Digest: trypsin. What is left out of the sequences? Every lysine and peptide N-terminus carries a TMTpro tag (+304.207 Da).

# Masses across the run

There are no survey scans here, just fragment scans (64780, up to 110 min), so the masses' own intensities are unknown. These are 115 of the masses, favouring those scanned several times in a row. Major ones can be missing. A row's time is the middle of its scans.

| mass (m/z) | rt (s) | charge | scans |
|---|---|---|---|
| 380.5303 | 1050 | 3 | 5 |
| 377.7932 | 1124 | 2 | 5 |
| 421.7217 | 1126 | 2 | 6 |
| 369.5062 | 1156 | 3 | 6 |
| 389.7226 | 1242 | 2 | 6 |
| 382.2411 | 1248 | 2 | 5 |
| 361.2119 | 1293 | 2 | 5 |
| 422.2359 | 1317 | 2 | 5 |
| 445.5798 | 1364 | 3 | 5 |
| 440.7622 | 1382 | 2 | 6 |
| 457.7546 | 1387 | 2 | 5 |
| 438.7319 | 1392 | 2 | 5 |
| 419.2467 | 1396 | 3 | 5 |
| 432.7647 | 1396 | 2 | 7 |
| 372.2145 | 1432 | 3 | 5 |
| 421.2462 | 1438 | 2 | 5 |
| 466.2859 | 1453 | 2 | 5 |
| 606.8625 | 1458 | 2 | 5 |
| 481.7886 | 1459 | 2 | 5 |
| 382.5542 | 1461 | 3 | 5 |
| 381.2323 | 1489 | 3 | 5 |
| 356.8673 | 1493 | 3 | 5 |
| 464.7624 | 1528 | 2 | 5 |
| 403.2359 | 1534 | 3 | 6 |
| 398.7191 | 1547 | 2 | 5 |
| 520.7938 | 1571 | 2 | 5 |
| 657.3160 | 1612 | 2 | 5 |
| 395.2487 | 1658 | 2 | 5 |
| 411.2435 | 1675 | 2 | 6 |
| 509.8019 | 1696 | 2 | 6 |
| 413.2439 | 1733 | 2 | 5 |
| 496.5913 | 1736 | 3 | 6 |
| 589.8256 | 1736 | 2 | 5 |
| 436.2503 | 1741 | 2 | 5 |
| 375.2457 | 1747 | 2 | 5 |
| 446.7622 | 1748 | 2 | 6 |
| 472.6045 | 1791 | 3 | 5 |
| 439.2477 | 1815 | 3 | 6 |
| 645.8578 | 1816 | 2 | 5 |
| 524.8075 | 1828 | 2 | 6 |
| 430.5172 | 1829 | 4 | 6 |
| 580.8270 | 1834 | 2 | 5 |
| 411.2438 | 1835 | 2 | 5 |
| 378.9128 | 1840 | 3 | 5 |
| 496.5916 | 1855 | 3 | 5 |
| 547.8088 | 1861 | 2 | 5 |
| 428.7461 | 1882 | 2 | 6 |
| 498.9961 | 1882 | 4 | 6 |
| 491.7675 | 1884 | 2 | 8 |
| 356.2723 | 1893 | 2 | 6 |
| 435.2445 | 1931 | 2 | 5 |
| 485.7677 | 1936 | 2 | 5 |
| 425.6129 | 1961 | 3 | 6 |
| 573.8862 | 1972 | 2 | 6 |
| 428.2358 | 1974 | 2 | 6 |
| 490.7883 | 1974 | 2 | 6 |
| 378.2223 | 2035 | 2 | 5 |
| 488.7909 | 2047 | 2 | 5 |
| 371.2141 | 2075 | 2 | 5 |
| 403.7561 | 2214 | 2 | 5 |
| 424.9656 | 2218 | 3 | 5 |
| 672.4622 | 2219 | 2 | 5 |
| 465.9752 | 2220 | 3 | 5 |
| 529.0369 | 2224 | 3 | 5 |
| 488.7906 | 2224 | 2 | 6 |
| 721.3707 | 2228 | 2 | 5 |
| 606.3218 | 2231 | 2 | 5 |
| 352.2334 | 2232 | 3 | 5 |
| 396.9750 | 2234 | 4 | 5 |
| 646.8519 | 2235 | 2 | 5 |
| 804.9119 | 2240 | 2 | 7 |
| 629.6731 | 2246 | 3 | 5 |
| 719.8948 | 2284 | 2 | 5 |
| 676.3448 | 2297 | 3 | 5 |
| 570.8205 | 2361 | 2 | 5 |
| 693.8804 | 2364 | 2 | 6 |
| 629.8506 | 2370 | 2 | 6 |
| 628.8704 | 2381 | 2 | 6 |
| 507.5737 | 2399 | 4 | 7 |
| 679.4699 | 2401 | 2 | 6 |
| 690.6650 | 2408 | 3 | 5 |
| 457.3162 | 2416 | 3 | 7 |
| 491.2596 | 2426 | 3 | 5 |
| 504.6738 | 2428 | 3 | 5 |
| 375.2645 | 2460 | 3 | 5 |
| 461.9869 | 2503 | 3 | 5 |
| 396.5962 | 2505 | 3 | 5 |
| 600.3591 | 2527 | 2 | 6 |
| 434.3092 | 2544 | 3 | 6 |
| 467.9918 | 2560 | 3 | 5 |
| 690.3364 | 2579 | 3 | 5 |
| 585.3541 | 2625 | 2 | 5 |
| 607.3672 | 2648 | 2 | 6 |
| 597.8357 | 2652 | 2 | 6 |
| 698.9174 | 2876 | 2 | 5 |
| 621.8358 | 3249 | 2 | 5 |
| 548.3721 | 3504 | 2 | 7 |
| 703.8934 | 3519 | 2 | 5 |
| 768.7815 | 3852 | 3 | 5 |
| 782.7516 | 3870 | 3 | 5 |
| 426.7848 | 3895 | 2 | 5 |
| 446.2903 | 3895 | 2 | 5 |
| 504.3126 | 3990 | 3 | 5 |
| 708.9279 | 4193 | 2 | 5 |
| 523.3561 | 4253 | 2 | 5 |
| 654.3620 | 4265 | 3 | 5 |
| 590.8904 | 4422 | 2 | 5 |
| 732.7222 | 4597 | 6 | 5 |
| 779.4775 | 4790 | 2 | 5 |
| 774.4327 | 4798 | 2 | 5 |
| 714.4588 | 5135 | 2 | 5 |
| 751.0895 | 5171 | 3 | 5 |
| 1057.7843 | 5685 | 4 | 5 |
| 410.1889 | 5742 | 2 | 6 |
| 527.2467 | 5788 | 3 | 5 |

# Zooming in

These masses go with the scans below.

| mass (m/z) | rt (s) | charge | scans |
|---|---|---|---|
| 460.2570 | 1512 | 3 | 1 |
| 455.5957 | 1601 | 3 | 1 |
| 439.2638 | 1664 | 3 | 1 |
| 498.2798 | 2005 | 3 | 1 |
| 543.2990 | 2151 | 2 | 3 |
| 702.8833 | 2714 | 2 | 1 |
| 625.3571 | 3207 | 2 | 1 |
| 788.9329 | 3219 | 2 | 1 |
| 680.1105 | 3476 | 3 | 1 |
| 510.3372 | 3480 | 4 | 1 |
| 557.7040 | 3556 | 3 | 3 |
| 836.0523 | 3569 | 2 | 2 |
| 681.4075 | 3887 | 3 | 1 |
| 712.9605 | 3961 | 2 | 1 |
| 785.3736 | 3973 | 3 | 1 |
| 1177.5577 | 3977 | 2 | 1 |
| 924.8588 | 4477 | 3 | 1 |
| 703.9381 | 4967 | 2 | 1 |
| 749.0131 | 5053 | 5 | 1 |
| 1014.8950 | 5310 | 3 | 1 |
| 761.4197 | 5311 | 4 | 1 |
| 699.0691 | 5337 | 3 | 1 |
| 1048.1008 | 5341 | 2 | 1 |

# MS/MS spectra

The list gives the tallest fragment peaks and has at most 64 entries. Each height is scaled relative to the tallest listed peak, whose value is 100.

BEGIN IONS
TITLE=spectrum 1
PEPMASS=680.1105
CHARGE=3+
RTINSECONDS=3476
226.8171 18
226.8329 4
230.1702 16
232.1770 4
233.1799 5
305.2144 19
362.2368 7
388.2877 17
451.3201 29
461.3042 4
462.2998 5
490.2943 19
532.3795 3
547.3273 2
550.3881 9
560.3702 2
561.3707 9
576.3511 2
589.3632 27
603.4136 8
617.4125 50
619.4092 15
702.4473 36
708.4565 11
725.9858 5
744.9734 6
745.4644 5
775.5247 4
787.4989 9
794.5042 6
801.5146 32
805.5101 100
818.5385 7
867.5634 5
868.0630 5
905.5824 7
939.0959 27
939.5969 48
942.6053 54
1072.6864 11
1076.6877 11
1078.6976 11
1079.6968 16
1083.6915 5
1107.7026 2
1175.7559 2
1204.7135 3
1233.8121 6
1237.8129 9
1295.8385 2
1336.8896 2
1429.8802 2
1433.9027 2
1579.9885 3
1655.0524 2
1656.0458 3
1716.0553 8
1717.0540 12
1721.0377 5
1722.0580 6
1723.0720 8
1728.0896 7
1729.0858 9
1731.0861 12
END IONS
Fragment annotation: y1 = 451.32, y2 = 550.39, y4 = 708.46, y5 = 805.51, y6 = 1237.81, y6²⁺ = 619.41, y7 = 1336.89, b1 = 362.24, b2 = 490.29, b3 = 589.36, b4 = 702.45, b5 = 801.51, b6 = 1233.81, b6²⁺ = 617.41, b9²⁺ = 744.97, b10²⁺ = 794.50, y2-H2O = 532.38, y5-H2O = 787.50, a2 = 462.30, a3 = 561.37, cleaved tag = 305.21
Ranked matches:
#1 GQVLVKPGTVK | near certain, 99%

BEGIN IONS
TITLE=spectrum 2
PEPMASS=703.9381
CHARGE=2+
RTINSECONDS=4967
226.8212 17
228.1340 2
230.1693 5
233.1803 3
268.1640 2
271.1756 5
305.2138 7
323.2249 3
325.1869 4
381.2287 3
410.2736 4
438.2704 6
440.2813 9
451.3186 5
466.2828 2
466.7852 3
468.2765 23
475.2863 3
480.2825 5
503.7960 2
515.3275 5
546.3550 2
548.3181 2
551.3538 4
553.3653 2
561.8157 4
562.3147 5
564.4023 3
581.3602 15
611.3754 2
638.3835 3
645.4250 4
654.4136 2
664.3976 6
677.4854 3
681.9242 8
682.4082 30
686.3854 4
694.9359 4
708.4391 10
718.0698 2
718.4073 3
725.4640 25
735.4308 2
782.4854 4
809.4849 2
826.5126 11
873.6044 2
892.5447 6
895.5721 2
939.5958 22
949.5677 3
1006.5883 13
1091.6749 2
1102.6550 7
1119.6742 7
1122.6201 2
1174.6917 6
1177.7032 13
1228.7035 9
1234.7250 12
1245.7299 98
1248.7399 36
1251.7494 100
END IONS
Fragment annotation: y5 = 515.33, y7 = 725.46, y8 = 826.51, y9 = 939.60, b1 = 468.28, b2 = 581.36, b3 = 682.41, b5 = 892.54, b6 = 949.57, b7 = 1006.59, b8 = 1119.67, y2-NH3 = 271.18, y7-NH3 = 708.44, y8-NH3 = 809.48, b3-H2O = 664.40, a1 = 440.28, a2 = 553.37, a3 = 654.41, a8 = 1091.67, precursor-H2O²⁺ = 694.94, internal-IGG = 228.13, internal-PIG = 268.16, internal-PIGG = 325.19, internal-PIGGL = 438.27, internal-PIGGLI = 551.35, cleaved tag = 305.21
Ranked matches:
#1 YLTPIGGLIR | near certain, 99%

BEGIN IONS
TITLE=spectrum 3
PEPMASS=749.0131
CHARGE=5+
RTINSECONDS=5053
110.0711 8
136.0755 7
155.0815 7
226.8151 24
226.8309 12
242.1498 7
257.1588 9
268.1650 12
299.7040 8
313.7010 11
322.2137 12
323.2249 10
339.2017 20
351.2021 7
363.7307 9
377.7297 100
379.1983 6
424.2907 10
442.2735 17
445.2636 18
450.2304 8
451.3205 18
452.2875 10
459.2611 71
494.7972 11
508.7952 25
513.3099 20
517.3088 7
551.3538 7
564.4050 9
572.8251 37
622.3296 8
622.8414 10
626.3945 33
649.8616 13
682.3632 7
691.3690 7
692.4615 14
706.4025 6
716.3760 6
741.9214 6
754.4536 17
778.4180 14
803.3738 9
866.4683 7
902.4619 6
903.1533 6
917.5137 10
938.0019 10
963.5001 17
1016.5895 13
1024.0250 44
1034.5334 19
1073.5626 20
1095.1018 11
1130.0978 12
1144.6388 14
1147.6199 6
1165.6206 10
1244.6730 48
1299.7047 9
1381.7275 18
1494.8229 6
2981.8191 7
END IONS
Fragment annotation: y5 = 622.33, y7 = 778.42, y9 = 963.50, y10 = 1034.53, y11 = 1147.62, y12 = 1244.67, y12²⁺ = 622.84, y13 = 1381.73, y13²⁺ = 691.37, y14 = 1494.82, y18²⁺ = 938.00, y20²⁺ = 1024.03, y21²⁺ = 1073.56, y22²⁺ = 1130.10, y23²⁺ = 1165.62, y26³⁺ = 866.47, b1 = 442.27, b2 = 513.31, b2²⁺ = 257.16, b3 = 626.39, b3²⁺ = 313.70, b4 = 754.45, b4²⁺ = 377.73, b5 = 917.51, b5²⁺ = 459.26, b6 = 1016.59, b6²⁺ = 508.80, b7 = 1144.64, b7²⁺ = 572.83, b9²⁺ = 649.86, b10²⁺ = 706.40, b11²⁺ = 741.92, internal-PG = 155.08, internal-LQ = 242.15, internal-PGL = 268.17, internal-PGLA = 339.20, internal-PGLAL = 452.29, internal-PGLALV = 551.35, immonium H = 110.07, immonium Y = 136.08
Ranked matches:
#1 HALQYVQPGLALVGDAAHTIHPLAGQGVNLGYR | near certain, 99%

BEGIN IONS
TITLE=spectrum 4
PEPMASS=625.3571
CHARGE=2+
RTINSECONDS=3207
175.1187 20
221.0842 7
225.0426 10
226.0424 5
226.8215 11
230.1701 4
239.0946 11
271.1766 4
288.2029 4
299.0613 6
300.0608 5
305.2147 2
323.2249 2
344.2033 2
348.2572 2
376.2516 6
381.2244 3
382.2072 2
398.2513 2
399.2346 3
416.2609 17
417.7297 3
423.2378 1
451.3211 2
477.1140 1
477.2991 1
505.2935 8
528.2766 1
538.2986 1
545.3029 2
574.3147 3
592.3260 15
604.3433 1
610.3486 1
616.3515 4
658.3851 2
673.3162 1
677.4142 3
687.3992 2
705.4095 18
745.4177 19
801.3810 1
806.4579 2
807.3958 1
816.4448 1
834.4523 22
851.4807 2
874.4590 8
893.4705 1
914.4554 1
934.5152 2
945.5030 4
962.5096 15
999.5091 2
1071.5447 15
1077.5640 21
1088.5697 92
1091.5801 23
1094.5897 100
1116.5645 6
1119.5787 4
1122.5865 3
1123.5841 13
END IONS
Fragment annotation: y1 = 175.12, y2 = 288.20, y3 = 416.26, y4 = 545.30, y5 = 658.39, y6 = 745.42, y7 = 874.46, b1 = 376.25, b2 = 505.29, b3 = 592.33, b4 = 705.41, b5 = 834.45, b6 = 962.51, y2-NH3 = 271.18, y3-H2O = 398.25, y3-NH3 = 399.23, y4-NH3 = 528.28, b3-H2O = 574.31, b4-H2O = 687.40, b5-H2O = 816.44, a1 = 348.26, a2 = 477.30, a4 = 677.41, a5 = 806.46, a6 = 934.52, precursor-H2O²⁺ = 616.35, cleaved tag = 305.21
Ranked matches:
#1 AESLEQLR | near certain, 99%

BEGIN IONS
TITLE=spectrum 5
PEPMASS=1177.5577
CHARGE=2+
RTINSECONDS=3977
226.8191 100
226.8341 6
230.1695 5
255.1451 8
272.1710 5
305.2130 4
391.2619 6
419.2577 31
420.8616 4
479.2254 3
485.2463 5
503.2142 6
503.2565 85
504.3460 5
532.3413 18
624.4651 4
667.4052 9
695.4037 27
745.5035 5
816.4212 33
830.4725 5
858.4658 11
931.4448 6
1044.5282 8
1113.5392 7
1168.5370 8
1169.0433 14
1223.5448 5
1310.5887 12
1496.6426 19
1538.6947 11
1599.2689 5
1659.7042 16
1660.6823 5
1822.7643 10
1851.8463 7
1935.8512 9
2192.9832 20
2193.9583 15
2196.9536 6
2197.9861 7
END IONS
Fragment annotation: y2 = 272.17, y5 = 503.26, y8 = 816.42, y9 = 931.44, y11 = 1223.54, y12 = 1310.59, y14 = 1496.64, y15 = 1659.70, y16 = 1822.76, y17 = 1935.85, b1 = 419.26, b2 = 532.34, b3 = 695.40, b4 = 858.47, b6 = 1044.53, b10 = 1538.69, b13 = 1851.85, y2-NH3 = 255.15, y5-H2O = 485.25, b7-H2O = 1113.54, a1 = 391.26, a2 = 504.35, a3 = 667.41, a4 = 830.47, precursor-H2O²⁺ = 1168.54, precursor-NH3²⁺ = 1169.04, cleaved tag = 305.21
Ranked matches:
#1 NLYYGESYEDVVDSGSPR | near certain, 99%

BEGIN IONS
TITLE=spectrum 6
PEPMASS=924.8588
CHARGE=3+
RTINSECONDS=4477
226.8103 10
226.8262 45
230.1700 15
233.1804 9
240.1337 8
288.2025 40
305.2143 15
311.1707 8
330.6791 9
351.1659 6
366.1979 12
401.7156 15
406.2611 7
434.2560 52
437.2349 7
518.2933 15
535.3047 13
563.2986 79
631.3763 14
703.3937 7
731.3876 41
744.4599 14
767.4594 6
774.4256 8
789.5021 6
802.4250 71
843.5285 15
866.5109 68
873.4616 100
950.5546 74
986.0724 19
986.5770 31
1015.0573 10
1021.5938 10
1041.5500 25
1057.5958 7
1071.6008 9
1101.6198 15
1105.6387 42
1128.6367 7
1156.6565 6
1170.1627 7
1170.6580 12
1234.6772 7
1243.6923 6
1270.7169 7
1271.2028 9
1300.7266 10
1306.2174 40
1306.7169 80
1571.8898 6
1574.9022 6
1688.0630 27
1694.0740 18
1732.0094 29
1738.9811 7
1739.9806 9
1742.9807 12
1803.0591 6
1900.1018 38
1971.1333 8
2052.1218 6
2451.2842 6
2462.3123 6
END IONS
Fragment annotation: y2 = 288.20, y4 = 518.29, y5 = 631.38, y6 = 744.46, y7 = 843.53, y9 = 1101.62, y10²⁺ = 767.46, y12 = 1732.01, y12²⁺ = 866.51, y13 = 1803.06, y14 = 1900.10, y14²⁺ = 950.55, y15 = 1971.13, y15²⁺ = 986.07, y16²⁺ = 1021.59, y18²⁺ = 1105.64, y19²⁺ = 1170.16, b1 = 434.26, b2 = 563.30, b4 = 731.39, b5 = 802.43, b6 = 873.46, b8 = 1041.55, b14²⁺ = 1015.06, b15²⁺ = 1071.60, b18-NH3²⁺ = 1234.68, a1 = 406.26, a2 = 535.30, a4 = 703.39, a5 = 774.43, internal-PAA = 240.13, internal-PAAA = 311.17, cleaved tag = 305.21, y15²⁺ 13C = 986.58, y19²⁺ 13C = 1170.66
Ranked matches:
#1 EEPAAAPAPTKEEVLLTEIR | near certain, 99%

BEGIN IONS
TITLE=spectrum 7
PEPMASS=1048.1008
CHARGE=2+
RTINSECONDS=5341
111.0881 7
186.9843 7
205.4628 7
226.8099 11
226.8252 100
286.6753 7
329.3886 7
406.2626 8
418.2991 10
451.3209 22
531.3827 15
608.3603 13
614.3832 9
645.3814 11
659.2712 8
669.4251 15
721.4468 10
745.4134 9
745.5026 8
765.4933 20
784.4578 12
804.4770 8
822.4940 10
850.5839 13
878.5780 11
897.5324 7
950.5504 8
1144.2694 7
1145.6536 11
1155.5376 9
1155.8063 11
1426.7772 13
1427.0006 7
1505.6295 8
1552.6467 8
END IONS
Fragment annotation: y1 = 451.32, y3 = 669.43, y4 = 784.46, y5 = 897.53, y7 = 1145.65, b1 = 406.26, b3 = 608.36, b4 = 721.45, b5 = 822.49, b6 = 950.55, b10 = 1426.78, b5-H2O = 804.48
Ranked matches:
#1 TTTLTQTFLDFAK | near certain, 99%

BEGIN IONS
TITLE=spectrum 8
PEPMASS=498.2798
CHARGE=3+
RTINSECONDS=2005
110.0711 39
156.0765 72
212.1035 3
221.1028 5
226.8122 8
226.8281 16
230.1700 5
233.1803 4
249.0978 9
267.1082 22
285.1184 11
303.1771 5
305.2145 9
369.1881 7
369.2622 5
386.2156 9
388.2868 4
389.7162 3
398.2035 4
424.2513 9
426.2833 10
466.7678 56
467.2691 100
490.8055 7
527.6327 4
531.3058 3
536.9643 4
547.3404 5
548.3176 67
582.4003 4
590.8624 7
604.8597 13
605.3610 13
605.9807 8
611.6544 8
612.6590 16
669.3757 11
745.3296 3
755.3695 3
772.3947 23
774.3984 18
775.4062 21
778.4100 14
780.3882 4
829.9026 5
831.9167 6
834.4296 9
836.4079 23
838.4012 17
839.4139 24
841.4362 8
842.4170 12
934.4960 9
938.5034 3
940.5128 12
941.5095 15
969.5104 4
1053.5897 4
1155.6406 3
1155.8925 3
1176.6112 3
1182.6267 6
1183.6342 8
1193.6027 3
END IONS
Fragment annotation: y1 = 156.08, y2 = 285.12, y3 = 398.20, b1²⁺ = 369.26, b2²⁺ = 426.28, b3²⁺ = 490.81, b4²⁺ = 548.32, b5²⁺ = 604.86, b6²⁺ = 669.38, y2-H2O = 267.11, immonium H = 110.07, cleaved tag = 305.21, b5²⁺ 13C = 605.36
Ranked matches:
#1 KNEDIEH | near certain, 99%

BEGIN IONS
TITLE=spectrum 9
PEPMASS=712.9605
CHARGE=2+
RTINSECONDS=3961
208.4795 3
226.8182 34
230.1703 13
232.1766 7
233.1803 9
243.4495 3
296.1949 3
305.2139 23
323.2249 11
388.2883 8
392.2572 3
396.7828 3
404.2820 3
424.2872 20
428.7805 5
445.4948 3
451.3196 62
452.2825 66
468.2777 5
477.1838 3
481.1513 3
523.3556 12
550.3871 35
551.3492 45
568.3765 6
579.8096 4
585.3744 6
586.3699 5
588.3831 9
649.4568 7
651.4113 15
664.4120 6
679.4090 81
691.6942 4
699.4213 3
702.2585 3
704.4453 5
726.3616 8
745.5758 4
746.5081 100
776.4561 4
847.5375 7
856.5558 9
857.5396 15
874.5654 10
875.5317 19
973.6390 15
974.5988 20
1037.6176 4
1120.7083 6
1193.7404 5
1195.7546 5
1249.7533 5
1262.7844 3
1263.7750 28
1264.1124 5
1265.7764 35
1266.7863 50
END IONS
Fragment annotation: y1 = 451.32, y2 = 550.39, y3 = 649.46, y4 = 746.51, y5 = 874.57, y6 = 973.64, b1 = 452.28, b2 = 551.35, b3 = 679.41, b4 = 776.46, b5 = 875.53, b6 = 974.60, y5-NH3 = 857.54, a1 = 424.29, a2 = 523.36, a3 = 651.41, a5 = 847.54, precursor-NH3²⁺ = 704.45, internal-PVV = 296.19, cleaved tag = 305.21
Ranked matches:
#1 FVQPVVK | near certain, 99%

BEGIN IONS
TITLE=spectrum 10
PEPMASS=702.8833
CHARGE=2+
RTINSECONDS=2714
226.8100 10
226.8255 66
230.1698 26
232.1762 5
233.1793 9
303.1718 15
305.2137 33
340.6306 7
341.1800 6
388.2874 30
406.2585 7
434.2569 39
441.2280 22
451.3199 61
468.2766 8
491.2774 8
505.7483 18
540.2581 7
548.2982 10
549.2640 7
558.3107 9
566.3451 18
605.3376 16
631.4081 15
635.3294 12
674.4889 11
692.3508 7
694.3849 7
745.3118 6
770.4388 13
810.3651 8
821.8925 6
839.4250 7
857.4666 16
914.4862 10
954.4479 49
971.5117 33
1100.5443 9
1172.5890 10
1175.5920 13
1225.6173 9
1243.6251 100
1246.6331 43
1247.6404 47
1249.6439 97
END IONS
Fragment annotation: y1 = 451.32, y2 = 566.35, y4 = 770.44, y5 = 857.47, y6 = 914.49, y7 = 971.51, b1 = 434.26, b2 = 491.28, b3 = 548.30, b4 = 635.33, b5 = 692.35, b6 = 839.43, b7 = 954.45, a1 = 406.26, cleaved tag = 305.21
Ranked matches:
#1 EGGSGFDK | near certain, 99%

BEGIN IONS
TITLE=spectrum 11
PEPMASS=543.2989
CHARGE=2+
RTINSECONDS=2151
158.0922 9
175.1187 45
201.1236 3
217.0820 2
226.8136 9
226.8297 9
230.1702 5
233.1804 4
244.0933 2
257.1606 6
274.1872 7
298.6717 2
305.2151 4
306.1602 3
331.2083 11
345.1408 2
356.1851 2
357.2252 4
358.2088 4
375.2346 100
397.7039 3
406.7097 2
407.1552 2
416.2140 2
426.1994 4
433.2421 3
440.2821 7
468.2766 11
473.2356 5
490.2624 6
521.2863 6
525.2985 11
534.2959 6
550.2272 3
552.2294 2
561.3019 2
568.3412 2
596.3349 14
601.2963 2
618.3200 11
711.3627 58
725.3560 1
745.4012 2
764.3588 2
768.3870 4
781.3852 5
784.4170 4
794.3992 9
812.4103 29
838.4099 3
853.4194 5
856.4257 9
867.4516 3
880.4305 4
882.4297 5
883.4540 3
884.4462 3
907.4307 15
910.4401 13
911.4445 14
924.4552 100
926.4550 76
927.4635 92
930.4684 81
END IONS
Fragment annotation: y1 = 175.12, y2 = 274.19, y3 = 375.23, y4 = 490.26, y5 = 561.30, y6 = 618.32, b1 = 468.28, b2 = 525.30, b3 = 596.33, b4 = 711.36, b5 = 812.41, y1-NH3 = 158.09, y2-NH3 = 257.16, y3-H2O = 357.23, y3-NH3 = 358.21, y4-NH3 = 473.24, y6-NH3 = 601.30, b5-H2O = 794.40, a1 = 440.28, a3 = 568.34, a5 = 784.42, precursor-H2O²⁺ = 534.30, internal-GAD = 244.09, internal-GADT = 345.14, cleaved tag = 305.22
Ranked matches:
#1 YGADTVR | near certain, 99%

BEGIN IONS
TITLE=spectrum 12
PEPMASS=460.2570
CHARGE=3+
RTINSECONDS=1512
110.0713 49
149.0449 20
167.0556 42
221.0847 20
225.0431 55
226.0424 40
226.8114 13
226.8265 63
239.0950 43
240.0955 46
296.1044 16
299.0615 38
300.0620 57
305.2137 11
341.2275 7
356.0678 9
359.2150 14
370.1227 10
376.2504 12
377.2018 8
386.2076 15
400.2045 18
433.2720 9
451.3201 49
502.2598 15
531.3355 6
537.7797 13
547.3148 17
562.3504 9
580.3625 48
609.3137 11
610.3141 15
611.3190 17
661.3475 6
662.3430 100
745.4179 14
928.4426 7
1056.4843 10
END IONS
Fragment annotation: y1 = 451.32, y2 = 580.36, y3²⁺ = 359.22, y6²⁺ = 502.26, b1 = 376.25, b2 = 433.27, b3 = 547.31, b4 = 662.34, b5²⁺ = 400.20, b6 = 928.44, y2-H2O = 562.35, immonium H = 110.07, cleaved tag = 305.21
Ranked matches:
#1 AGNDHEK | near certain, 99%

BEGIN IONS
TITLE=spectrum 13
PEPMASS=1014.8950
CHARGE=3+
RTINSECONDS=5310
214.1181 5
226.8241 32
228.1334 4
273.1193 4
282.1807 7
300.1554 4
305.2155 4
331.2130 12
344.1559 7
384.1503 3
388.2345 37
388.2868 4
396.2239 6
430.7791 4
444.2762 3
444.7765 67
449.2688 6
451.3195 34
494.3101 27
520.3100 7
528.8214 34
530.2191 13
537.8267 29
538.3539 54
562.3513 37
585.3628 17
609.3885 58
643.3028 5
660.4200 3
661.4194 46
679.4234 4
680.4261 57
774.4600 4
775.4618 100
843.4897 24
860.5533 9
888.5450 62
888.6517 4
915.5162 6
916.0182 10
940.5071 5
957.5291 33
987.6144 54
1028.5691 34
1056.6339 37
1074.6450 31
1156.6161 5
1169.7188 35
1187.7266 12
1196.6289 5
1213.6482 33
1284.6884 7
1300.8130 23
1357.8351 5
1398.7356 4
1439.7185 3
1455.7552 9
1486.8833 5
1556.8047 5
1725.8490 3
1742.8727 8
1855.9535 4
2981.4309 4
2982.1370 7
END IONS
Fragment annotation: y1 = 451.32, y2 = 538.35, y3 = 609.39, y4 = 680.43, y5 = 843.49, y6 = 957.53, y7 = 1028.57, y8 = 1156.62, y9 = 1213.65, y10 = 1284.69, y11 = 1398.74, y12 = 1455.76, y13 = 1556.80, y15 = 1742.87, y16 = 1855.95, b2 = 449.27, b3 = 562.35, b4 = 661.42, b5 = 775.46, b6 = 888.55, b7 = 987.61, b8 = 1074.65, b9 = 1187.73, b10 = 1300.81, b11 = 1357.84, b12 = 1486.88, y6-NH3 = 940.51, y9-NH3 = 1196.63, y15-NH3 = 1725.85, b8-H2O = 1056.63, b9-H2O = 1169.72, a6 = 860.55, internal-VN = 214.12, internal-NI = 228.13, internal-TGN = 273.12, internal-IGE = 300.16, internal-TGNA = 344.16, cleaved tag = 305.22
Ranked matches:
#1 GSIVNIVSIIGETGNAGQANYAASK | near certain, 99%

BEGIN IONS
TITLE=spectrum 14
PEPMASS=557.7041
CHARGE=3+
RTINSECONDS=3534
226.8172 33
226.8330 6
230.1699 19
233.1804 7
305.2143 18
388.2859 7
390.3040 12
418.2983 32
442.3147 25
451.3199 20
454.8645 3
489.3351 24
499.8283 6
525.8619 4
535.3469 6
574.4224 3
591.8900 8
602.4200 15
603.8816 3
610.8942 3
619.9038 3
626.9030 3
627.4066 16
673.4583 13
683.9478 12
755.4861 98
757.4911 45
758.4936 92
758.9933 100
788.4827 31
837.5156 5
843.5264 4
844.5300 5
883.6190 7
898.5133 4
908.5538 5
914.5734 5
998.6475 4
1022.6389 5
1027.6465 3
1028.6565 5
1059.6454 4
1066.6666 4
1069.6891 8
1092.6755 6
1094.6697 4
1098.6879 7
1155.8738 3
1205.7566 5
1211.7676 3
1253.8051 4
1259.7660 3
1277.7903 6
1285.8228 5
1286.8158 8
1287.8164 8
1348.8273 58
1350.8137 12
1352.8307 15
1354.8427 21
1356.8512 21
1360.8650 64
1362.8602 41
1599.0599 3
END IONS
Fragment annotation: y1 = 451.32, y2 = 883.62, y2²⁺ = 442.31, y3 = 998.65, y3²⁺ = 499.83, y4 = 1069.69, y4²⁺ = 535.35, y5²⁺ = 591.89, y6 = 1253.81, y6²⁺ = 627.41, b1 = 418.30, b2 = 489.34, b3 = 602.42, b4 = 673.46, b5 = 788.48, b6²⁺ = 610.89, a1 = 390.30, a3 = 574.42, cleaved tag = 305.21
Ranked matches:
#1 LALADKK | near certain, 99%

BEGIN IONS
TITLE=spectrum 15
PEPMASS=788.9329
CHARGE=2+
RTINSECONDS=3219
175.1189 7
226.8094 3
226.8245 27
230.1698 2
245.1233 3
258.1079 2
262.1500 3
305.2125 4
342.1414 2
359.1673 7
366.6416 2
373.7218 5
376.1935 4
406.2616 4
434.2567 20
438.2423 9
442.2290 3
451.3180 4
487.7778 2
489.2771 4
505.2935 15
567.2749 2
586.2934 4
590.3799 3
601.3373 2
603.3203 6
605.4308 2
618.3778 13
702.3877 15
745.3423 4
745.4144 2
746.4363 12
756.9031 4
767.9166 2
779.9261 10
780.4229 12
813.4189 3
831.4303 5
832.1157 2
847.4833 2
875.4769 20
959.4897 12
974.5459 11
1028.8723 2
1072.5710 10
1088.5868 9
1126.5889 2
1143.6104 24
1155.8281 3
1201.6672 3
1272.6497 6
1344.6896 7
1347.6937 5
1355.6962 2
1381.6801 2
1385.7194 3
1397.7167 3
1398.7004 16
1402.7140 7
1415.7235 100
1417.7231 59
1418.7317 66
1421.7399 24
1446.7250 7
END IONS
Fragment annotation: y1 = 175.12, y2 = 262.15, y3 = 376.19, y4 = 489.28, y5 = 603.32, y6 = 702.39, y7 = 831.43, y8 = 959.49, y9 = 1072.57, y10 = 1143.61, b1 = 434.26, b2 = 505.29, b3 = 618.38, b4 = 746.44, b5 = 875.48, b6 = 974.55, b7 = 1088.59, b8 = 1201.67, y2-NH3 = 245.12, y3-NH3 = 359.17, y5-NH3 = 586.29, y7-H2O = 813.42, y10-NH3 = 1126.59, b10-NH3 = 1385.72, a1 = 406.26, a3 = 590.38, a5 = 847.48, precursor-H2O²⁺ = 779.93, precursor-NH3²⁺ = 780.42, internal-ALQE = 442.23, cleaved tag = 305.21
Ranked matches:
#1 EALQEVNINSR | near certain, 99%

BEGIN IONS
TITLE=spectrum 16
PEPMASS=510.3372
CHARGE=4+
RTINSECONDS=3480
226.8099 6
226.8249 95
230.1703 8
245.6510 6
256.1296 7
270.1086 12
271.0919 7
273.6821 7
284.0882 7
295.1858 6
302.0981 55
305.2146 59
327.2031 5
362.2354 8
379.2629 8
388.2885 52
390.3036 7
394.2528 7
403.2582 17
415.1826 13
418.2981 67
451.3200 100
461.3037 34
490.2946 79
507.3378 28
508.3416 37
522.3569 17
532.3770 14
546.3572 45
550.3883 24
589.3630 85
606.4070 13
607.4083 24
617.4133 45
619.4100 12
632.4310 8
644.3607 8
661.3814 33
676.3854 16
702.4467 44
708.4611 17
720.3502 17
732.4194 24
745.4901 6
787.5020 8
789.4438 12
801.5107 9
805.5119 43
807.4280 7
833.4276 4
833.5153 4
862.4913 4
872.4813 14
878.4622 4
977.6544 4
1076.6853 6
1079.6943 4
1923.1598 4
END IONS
The same neutral mass as scan 1, in a different charge state and at about the same time. Recurring here: scan 1's b4, b5, b6²⁺, y1, y2, y4, y5 and y6²⁺.
Fragment annotation: y1 = 451.32, y2 = 550.39, y4 = 708.46, y5 = 805.51, y5²⁺ = 403.26, y6²⁺ = 619.41, b1 = 362.24, b2 = 490.29, b3 = 589.36, b4 = 702.45, b5 = 801.51, b6²⁺ = 617.41, y2-H2O = 532.38, y5-H2O = 787.50, y5-H2O²⁺ = 394.25, internal-PGT = 256.13, cleaved tag = 305.21
Ranked matches:
#1 GQVLVKPGTVK | near certain, 98%

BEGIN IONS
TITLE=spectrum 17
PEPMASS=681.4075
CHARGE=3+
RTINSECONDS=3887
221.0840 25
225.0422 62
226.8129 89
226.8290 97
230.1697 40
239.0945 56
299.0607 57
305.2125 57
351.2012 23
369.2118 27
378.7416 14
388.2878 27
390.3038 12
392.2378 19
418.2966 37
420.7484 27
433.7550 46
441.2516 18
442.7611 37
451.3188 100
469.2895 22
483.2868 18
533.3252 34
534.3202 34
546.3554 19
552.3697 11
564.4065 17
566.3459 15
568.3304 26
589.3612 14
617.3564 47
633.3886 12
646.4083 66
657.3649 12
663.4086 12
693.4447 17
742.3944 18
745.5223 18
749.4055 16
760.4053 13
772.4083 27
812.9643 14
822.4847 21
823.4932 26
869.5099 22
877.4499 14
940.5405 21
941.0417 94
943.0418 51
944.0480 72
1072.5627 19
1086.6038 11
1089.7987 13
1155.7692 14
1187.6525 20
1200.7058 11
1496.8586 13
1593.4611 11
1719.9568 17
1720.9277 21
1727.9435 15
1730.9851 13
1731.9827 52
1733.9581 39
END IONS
Fragment annotation: y1 = 451.32, y7 = 1496.86, y8²⁺ = 812.96, b1 = 418.30, b2 = 546.36, b3 = 633.39, b6 = 1072.56, a1 = 390.30, cleaved tag = 305.21
Ranked matches:
#1 LQSFYESKK | likely, 65%
#2 anything else | long shot, 35%

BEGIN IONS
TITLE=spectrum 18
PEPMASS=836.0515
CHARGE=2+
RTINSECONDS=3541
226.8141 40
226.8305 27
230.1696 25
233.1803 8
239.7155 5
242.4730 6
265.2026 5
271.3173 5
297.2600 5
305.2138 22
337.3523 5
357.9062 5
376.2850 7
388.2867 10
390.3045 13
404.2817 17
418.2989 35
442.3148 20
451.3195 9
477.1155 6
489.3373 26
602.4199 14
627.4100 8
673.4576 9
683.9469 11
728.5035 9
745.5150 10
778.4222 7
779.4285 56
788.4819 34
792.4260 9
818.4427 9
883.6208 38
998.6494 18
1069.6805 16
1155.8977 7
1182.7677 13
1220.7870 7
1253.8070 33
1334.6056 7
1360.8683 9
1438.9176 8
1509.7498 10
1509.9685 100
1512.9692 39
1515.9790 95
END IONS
The same neutral mass as scan 14, in a different charge state and at about the same time. The peaks in common include that scan's b4, b5, y1, y2, y3, y4, y6 and y6²⁺.
Fragment annotation: y1 = 451.32, y2 = 883.62, y3 = 998.65, y4 = 1069.68, y5 = 1182.77, y6 = 1253.81, y6²⁺ = 627.41, b1 = 418.30, b2 = 489.34, b3 = 602.42, b4 = 673.46, b5 = 788.48, b6 = 1220.79, a1 = 390.30, cleaved tag = 305.21
Ranked matches:
#1 LALADKK | near certain, 99%

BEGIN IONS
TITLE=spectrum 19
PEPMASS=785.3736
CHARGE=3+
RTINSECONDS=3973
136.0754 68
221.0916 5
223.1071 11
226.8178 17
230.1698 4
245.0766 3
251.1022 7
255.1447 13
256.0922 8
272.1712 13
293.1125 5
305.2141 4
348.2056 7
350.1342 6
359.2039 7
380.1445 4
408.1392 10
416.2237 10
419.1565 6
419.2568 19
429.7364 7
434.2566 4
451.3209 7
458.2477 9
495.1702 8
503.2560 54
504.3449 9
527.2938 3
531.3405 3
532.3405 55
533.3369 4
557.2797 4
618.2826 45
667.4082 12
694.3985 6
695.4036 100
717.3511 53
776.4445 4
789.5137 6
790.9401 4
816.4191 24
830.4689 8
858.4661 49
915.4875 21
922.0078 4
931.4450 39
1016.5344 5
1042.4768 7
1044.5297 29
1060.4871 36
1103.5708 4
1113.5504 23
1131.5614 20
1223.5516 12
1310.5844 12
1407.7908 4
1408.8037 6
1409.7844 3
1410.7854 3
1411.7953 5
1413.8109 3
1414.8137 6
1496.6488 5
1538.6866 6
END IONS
Same neutral mass as scan 5, at another charge and at about the same time. Recurring here: that scan's b10, y2, y5, y8, y9, y11, y12 and y14.
Fragment annotation: y2 = 272.17, y3 = 359.20, y4 = 416.22, y5 = 503.26, y6 = 618.28, y7 = 717.35, y8 = 816.42, y9 = 931.45, y10 = 1060.49, y11 = 1223.55, y12 = 1310.58, y14 = 1496.65, b1 = 419.26, b2 = 532.34, b3 = 695.40, b4 = 858.47, b5 = 915.49, b6 = 1044.53, b7 = 1131.56, b10 = 1538.69, y2-NH3 = 255.14, y10-H2O = 1042.48, b7-H2O = 1113.55, a2 = 504.34, a3 = 667.41, a4 = 830.47, a6 = 1016.53, a7 = 1103.57, internal-YG = 221.09, internal-SY-CO = 223.11, internal-ED = 245.08, internal-SY = 251.10, internal-YE = 293.11, internal-YGE = 350.13, internal-ESY = 380.14, internal-YED = 408.14, internal-SYED = 495.17, immonium Y = 136.08, cleaved tag = 305.21
Ranked matches:
#1 NLYYGESYEDVVDSGSPR | near certain, 99%

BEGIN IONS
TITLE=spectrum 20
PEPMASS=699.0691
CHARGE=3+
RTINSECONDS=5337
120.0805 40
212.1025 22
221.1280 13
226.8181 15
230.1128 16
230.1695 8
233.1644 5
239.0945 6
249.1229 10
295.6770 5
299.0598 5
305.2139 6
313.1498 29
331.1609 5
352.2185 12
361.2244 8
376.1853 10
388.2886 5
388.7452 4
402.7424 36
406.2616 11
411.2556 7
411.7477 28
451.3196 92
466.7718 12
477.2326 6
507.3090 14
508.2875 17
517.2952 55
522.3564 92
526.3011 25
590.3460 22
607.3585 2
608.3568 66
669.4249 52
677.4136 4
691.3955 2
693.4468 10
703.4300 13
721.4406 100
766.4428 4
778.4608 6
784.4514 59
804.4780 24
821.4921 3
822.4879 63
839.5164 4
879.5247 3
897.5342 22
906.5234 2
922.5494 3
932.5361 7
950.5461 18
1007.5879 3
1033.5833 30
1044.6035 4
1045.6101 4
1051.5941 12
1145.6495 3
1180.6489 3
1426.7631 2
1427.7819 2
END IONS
Same neutral mass as scan 7, at another charge and at about the same time. Recurring here: that scan's b5, b6, b10, y1, y3, y4, y5 and y7.
Fragment annotation: y1 = 451.32, y2 = 522.36, y3 = 669.42, y4 = 784.45, y5 = 897.53, y6 = 1044.60, y7 = 1145.65, b1 = 406.26, b2 = 507.31, b3 = 608.36, b4 = 721.44, b5 = 822.49, b6 = 950.55, b7 = 1051.59, b10 = 1426.76, y4-H2O = 766.44, y5-H2O = 879.52, b3-H2O = 590.35, b4-H2O = 703.43, b5-H2O = 804.48, b6-H2O = 932.54, b7-H2O = 1033.58, b8-H2O = 1180.65, a4 = 693.45, a6 = 922.55, internal-TQ-H2O = 212.10, internal-TF-CO = 221.13, internal-TQ = 230.11, internal-TF = 249.12, internal-TQT-H2O = 313.15, internal-TQT = 331.16, internal-FLD = 376.19, internal-TFLD = 477.23, immonium F = 120.08, cleaved tag = 305.21, y6 13C = 1045.61
Ranked matches:
#1 TTTLTQTFLDFAK | near certain, 99%

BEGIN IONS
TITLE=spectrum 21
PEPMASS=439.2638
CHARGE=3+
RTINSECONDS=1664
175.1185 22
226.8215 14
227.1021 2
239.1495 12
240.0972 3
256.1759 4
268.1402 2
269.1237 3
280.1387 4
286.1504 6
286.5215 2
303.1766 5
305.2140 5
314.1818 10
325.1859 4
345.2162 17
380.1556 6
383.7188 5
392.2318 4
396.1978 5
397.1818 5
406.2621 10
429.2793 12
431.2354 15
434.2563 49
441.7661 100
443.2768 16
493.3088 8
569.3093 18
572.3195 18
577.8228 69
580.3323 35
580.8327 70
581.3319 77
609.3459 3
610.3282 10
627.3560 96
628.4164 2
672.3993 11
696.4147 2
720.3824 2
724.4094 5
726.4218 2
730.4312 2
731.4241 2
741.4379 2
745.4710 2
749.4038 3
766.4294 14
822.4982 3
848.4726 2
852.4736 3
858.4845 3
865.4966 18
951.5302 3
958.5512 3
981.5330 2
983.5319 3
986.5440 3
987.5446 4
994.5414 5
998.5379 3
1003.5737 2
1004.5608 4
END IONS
Fragment annotation: y1 = 175.12, y2 = 303.18, y3 = 431.24, y5 = 627.36, y5²⁺ = 314.18, y6²⁺ = 392.23, y7²⁺ = 441.77, b1 = 434.26, b3²⁺ = 345.22, b5²⁺ = 443.28, y2-NH3 = 286.15, y5-NH3 = 610.33, y6-NH3 = 766.43, y6-NH3²⁺ = 383.72, y7-NH3 = 865.50, b3-NH3 = 672.40, a1 = 406.26, internal-VR = 256.18, internal-PVQ = 325.19, cleaved tag = 305.21
Ranked matches:
#1 EVRPVQQR | near certain, 99%

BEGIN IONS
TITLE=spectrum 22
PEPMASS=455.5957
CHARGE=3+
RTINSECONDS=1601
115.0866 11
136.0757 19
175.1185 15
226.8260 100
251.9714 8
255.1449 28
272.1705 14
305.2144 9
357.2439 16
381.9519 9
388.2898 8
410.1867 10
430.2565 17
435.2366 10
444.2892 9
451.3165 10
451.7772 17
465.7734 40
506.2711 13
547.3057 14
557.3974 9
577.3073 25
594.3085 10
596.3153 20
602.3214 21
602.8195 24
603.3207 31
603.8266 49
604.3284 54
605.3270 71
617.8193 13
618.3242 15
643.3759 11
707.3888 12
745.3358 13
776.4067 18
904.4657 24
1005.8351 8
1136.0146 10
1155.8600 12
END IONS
Fragment annotation: y1 = 175.12, y2 = 272.17, y3 = 435.24, y4 = 506.27, y5 = 577.31, y7 = 776.41, y8 = 904.47, b5²⁺ = 430.26, b6²⁺ = 465.77, b7²⁺ = 547.31, y2-NH3 = 255.14, b3-NH3 = 643.38, immonium Y = 136.08, cleaved tag = 305.21
Ranked matches:
#1 RQAQAAYPR | near certain, 99%

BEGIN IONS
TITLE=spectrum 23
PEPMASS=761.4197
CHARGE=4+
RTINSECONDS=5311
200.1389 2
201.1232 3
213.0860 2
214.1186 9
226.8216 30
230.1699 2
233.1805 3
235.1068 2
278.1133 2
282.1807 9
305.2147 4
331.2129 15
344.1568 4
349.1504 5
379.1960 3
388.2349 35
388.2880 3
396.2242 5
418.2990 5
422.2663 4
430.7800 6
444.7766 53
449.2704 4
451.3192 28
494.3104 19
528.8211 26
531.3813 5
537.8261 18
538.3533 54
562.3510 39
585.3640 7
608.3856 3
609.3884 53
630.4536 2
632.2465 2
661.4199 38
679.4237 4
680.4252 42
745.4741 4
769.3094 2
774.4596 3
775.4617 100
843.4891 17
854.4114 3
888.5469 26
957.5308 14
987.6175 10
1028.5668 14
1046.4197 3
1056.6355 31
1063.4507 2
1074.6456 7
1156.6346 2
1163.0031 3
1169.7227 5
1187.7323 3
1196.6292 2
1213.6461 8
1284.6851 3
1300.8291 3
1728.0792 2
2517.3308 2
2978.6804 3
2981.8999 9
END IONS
Same neutral mass as scan 13, in a different charge state and at about the same time. Shared peaks include that scan's y3, y4, y5, y6, y7, y8, y9 and y10.
Fragment annotation: y1 = 451.32, y2 = 538.35, y3 = 609.39, y4 = 680.43, y5 = 843.49, y6 = 957.53, y7 = 1028.57, y8 = 1156.63, y9 = 1213.65, y10 = 1284.69, b2 = 449.27, b3 = 562.35, b4 = 661.42, b5 = 775.46, b6 = 888.55, b7 = 987.62, b8 = 1074.65, b9 = 1187.73, y9-NH3 = 1196.63, b8-H2O = 1056.64, b9-H2O = 1169.72, internal-SI = 201.12, internal-VN = 214.12, internal-YA = 235.11, internal-NY = 278.11, internal-TGNA = 344.16, internal-ANY = 349.15, cleaved tag = 305.21
Ranked matches:
#1 GSIVNIVSIIGETGNAGQANYAASK | near certain, 99%

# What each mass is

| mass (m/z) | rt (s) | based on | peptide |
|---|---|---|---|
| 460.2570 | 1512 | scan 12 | AGNDHEK |
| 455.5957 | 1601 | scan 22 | RQAQAAYPR |
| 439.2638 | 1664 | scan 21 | EVRPVQQR |
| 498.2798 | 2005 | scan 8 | KNEDIEH |
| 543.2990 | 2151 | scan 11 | YGADTVR |
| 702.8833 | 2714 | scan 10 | EGGSGFDK |
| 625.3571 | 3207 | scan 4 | AESLEQLR |
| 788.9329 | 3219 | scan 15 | EALQEVNINSR |
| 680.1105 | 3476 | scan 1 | GQVLVKPGTVK |
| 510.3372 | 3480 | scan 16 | GQVLVKPGTVK |
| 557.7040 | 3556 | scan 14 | LALADKK |
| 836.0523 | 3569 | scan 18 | LALADKK |
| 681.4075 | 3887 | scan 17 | LQSFYESKK (uncertain) |
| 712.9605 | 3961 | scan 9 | FVQPVVK |
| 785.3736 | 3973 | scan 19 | NLYYGESYEDVVDSGSPR |
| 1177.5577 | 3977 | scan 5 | NLYYGESYEDVVDSGSPR |
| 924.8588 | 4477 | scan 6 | EEPAAAPAPTKEEVLLTEIR |
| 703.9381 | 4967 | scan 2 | YLTPIGGLIR |
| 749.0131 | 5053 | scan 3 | HALQYVQPGLALVGDAAHTIHPLAGQGVNLGYR |
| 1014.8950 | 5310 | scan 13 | GSIVNIVSIIGETGNAGQANYAASK |
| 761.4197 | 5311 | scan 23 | GSIVNIVSIIGETGNAGQANYAASK |
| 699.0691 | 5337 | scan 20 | TTTLTQTFLDFAK |
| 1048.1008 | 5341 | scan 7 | TTTLTQTFLDFAK |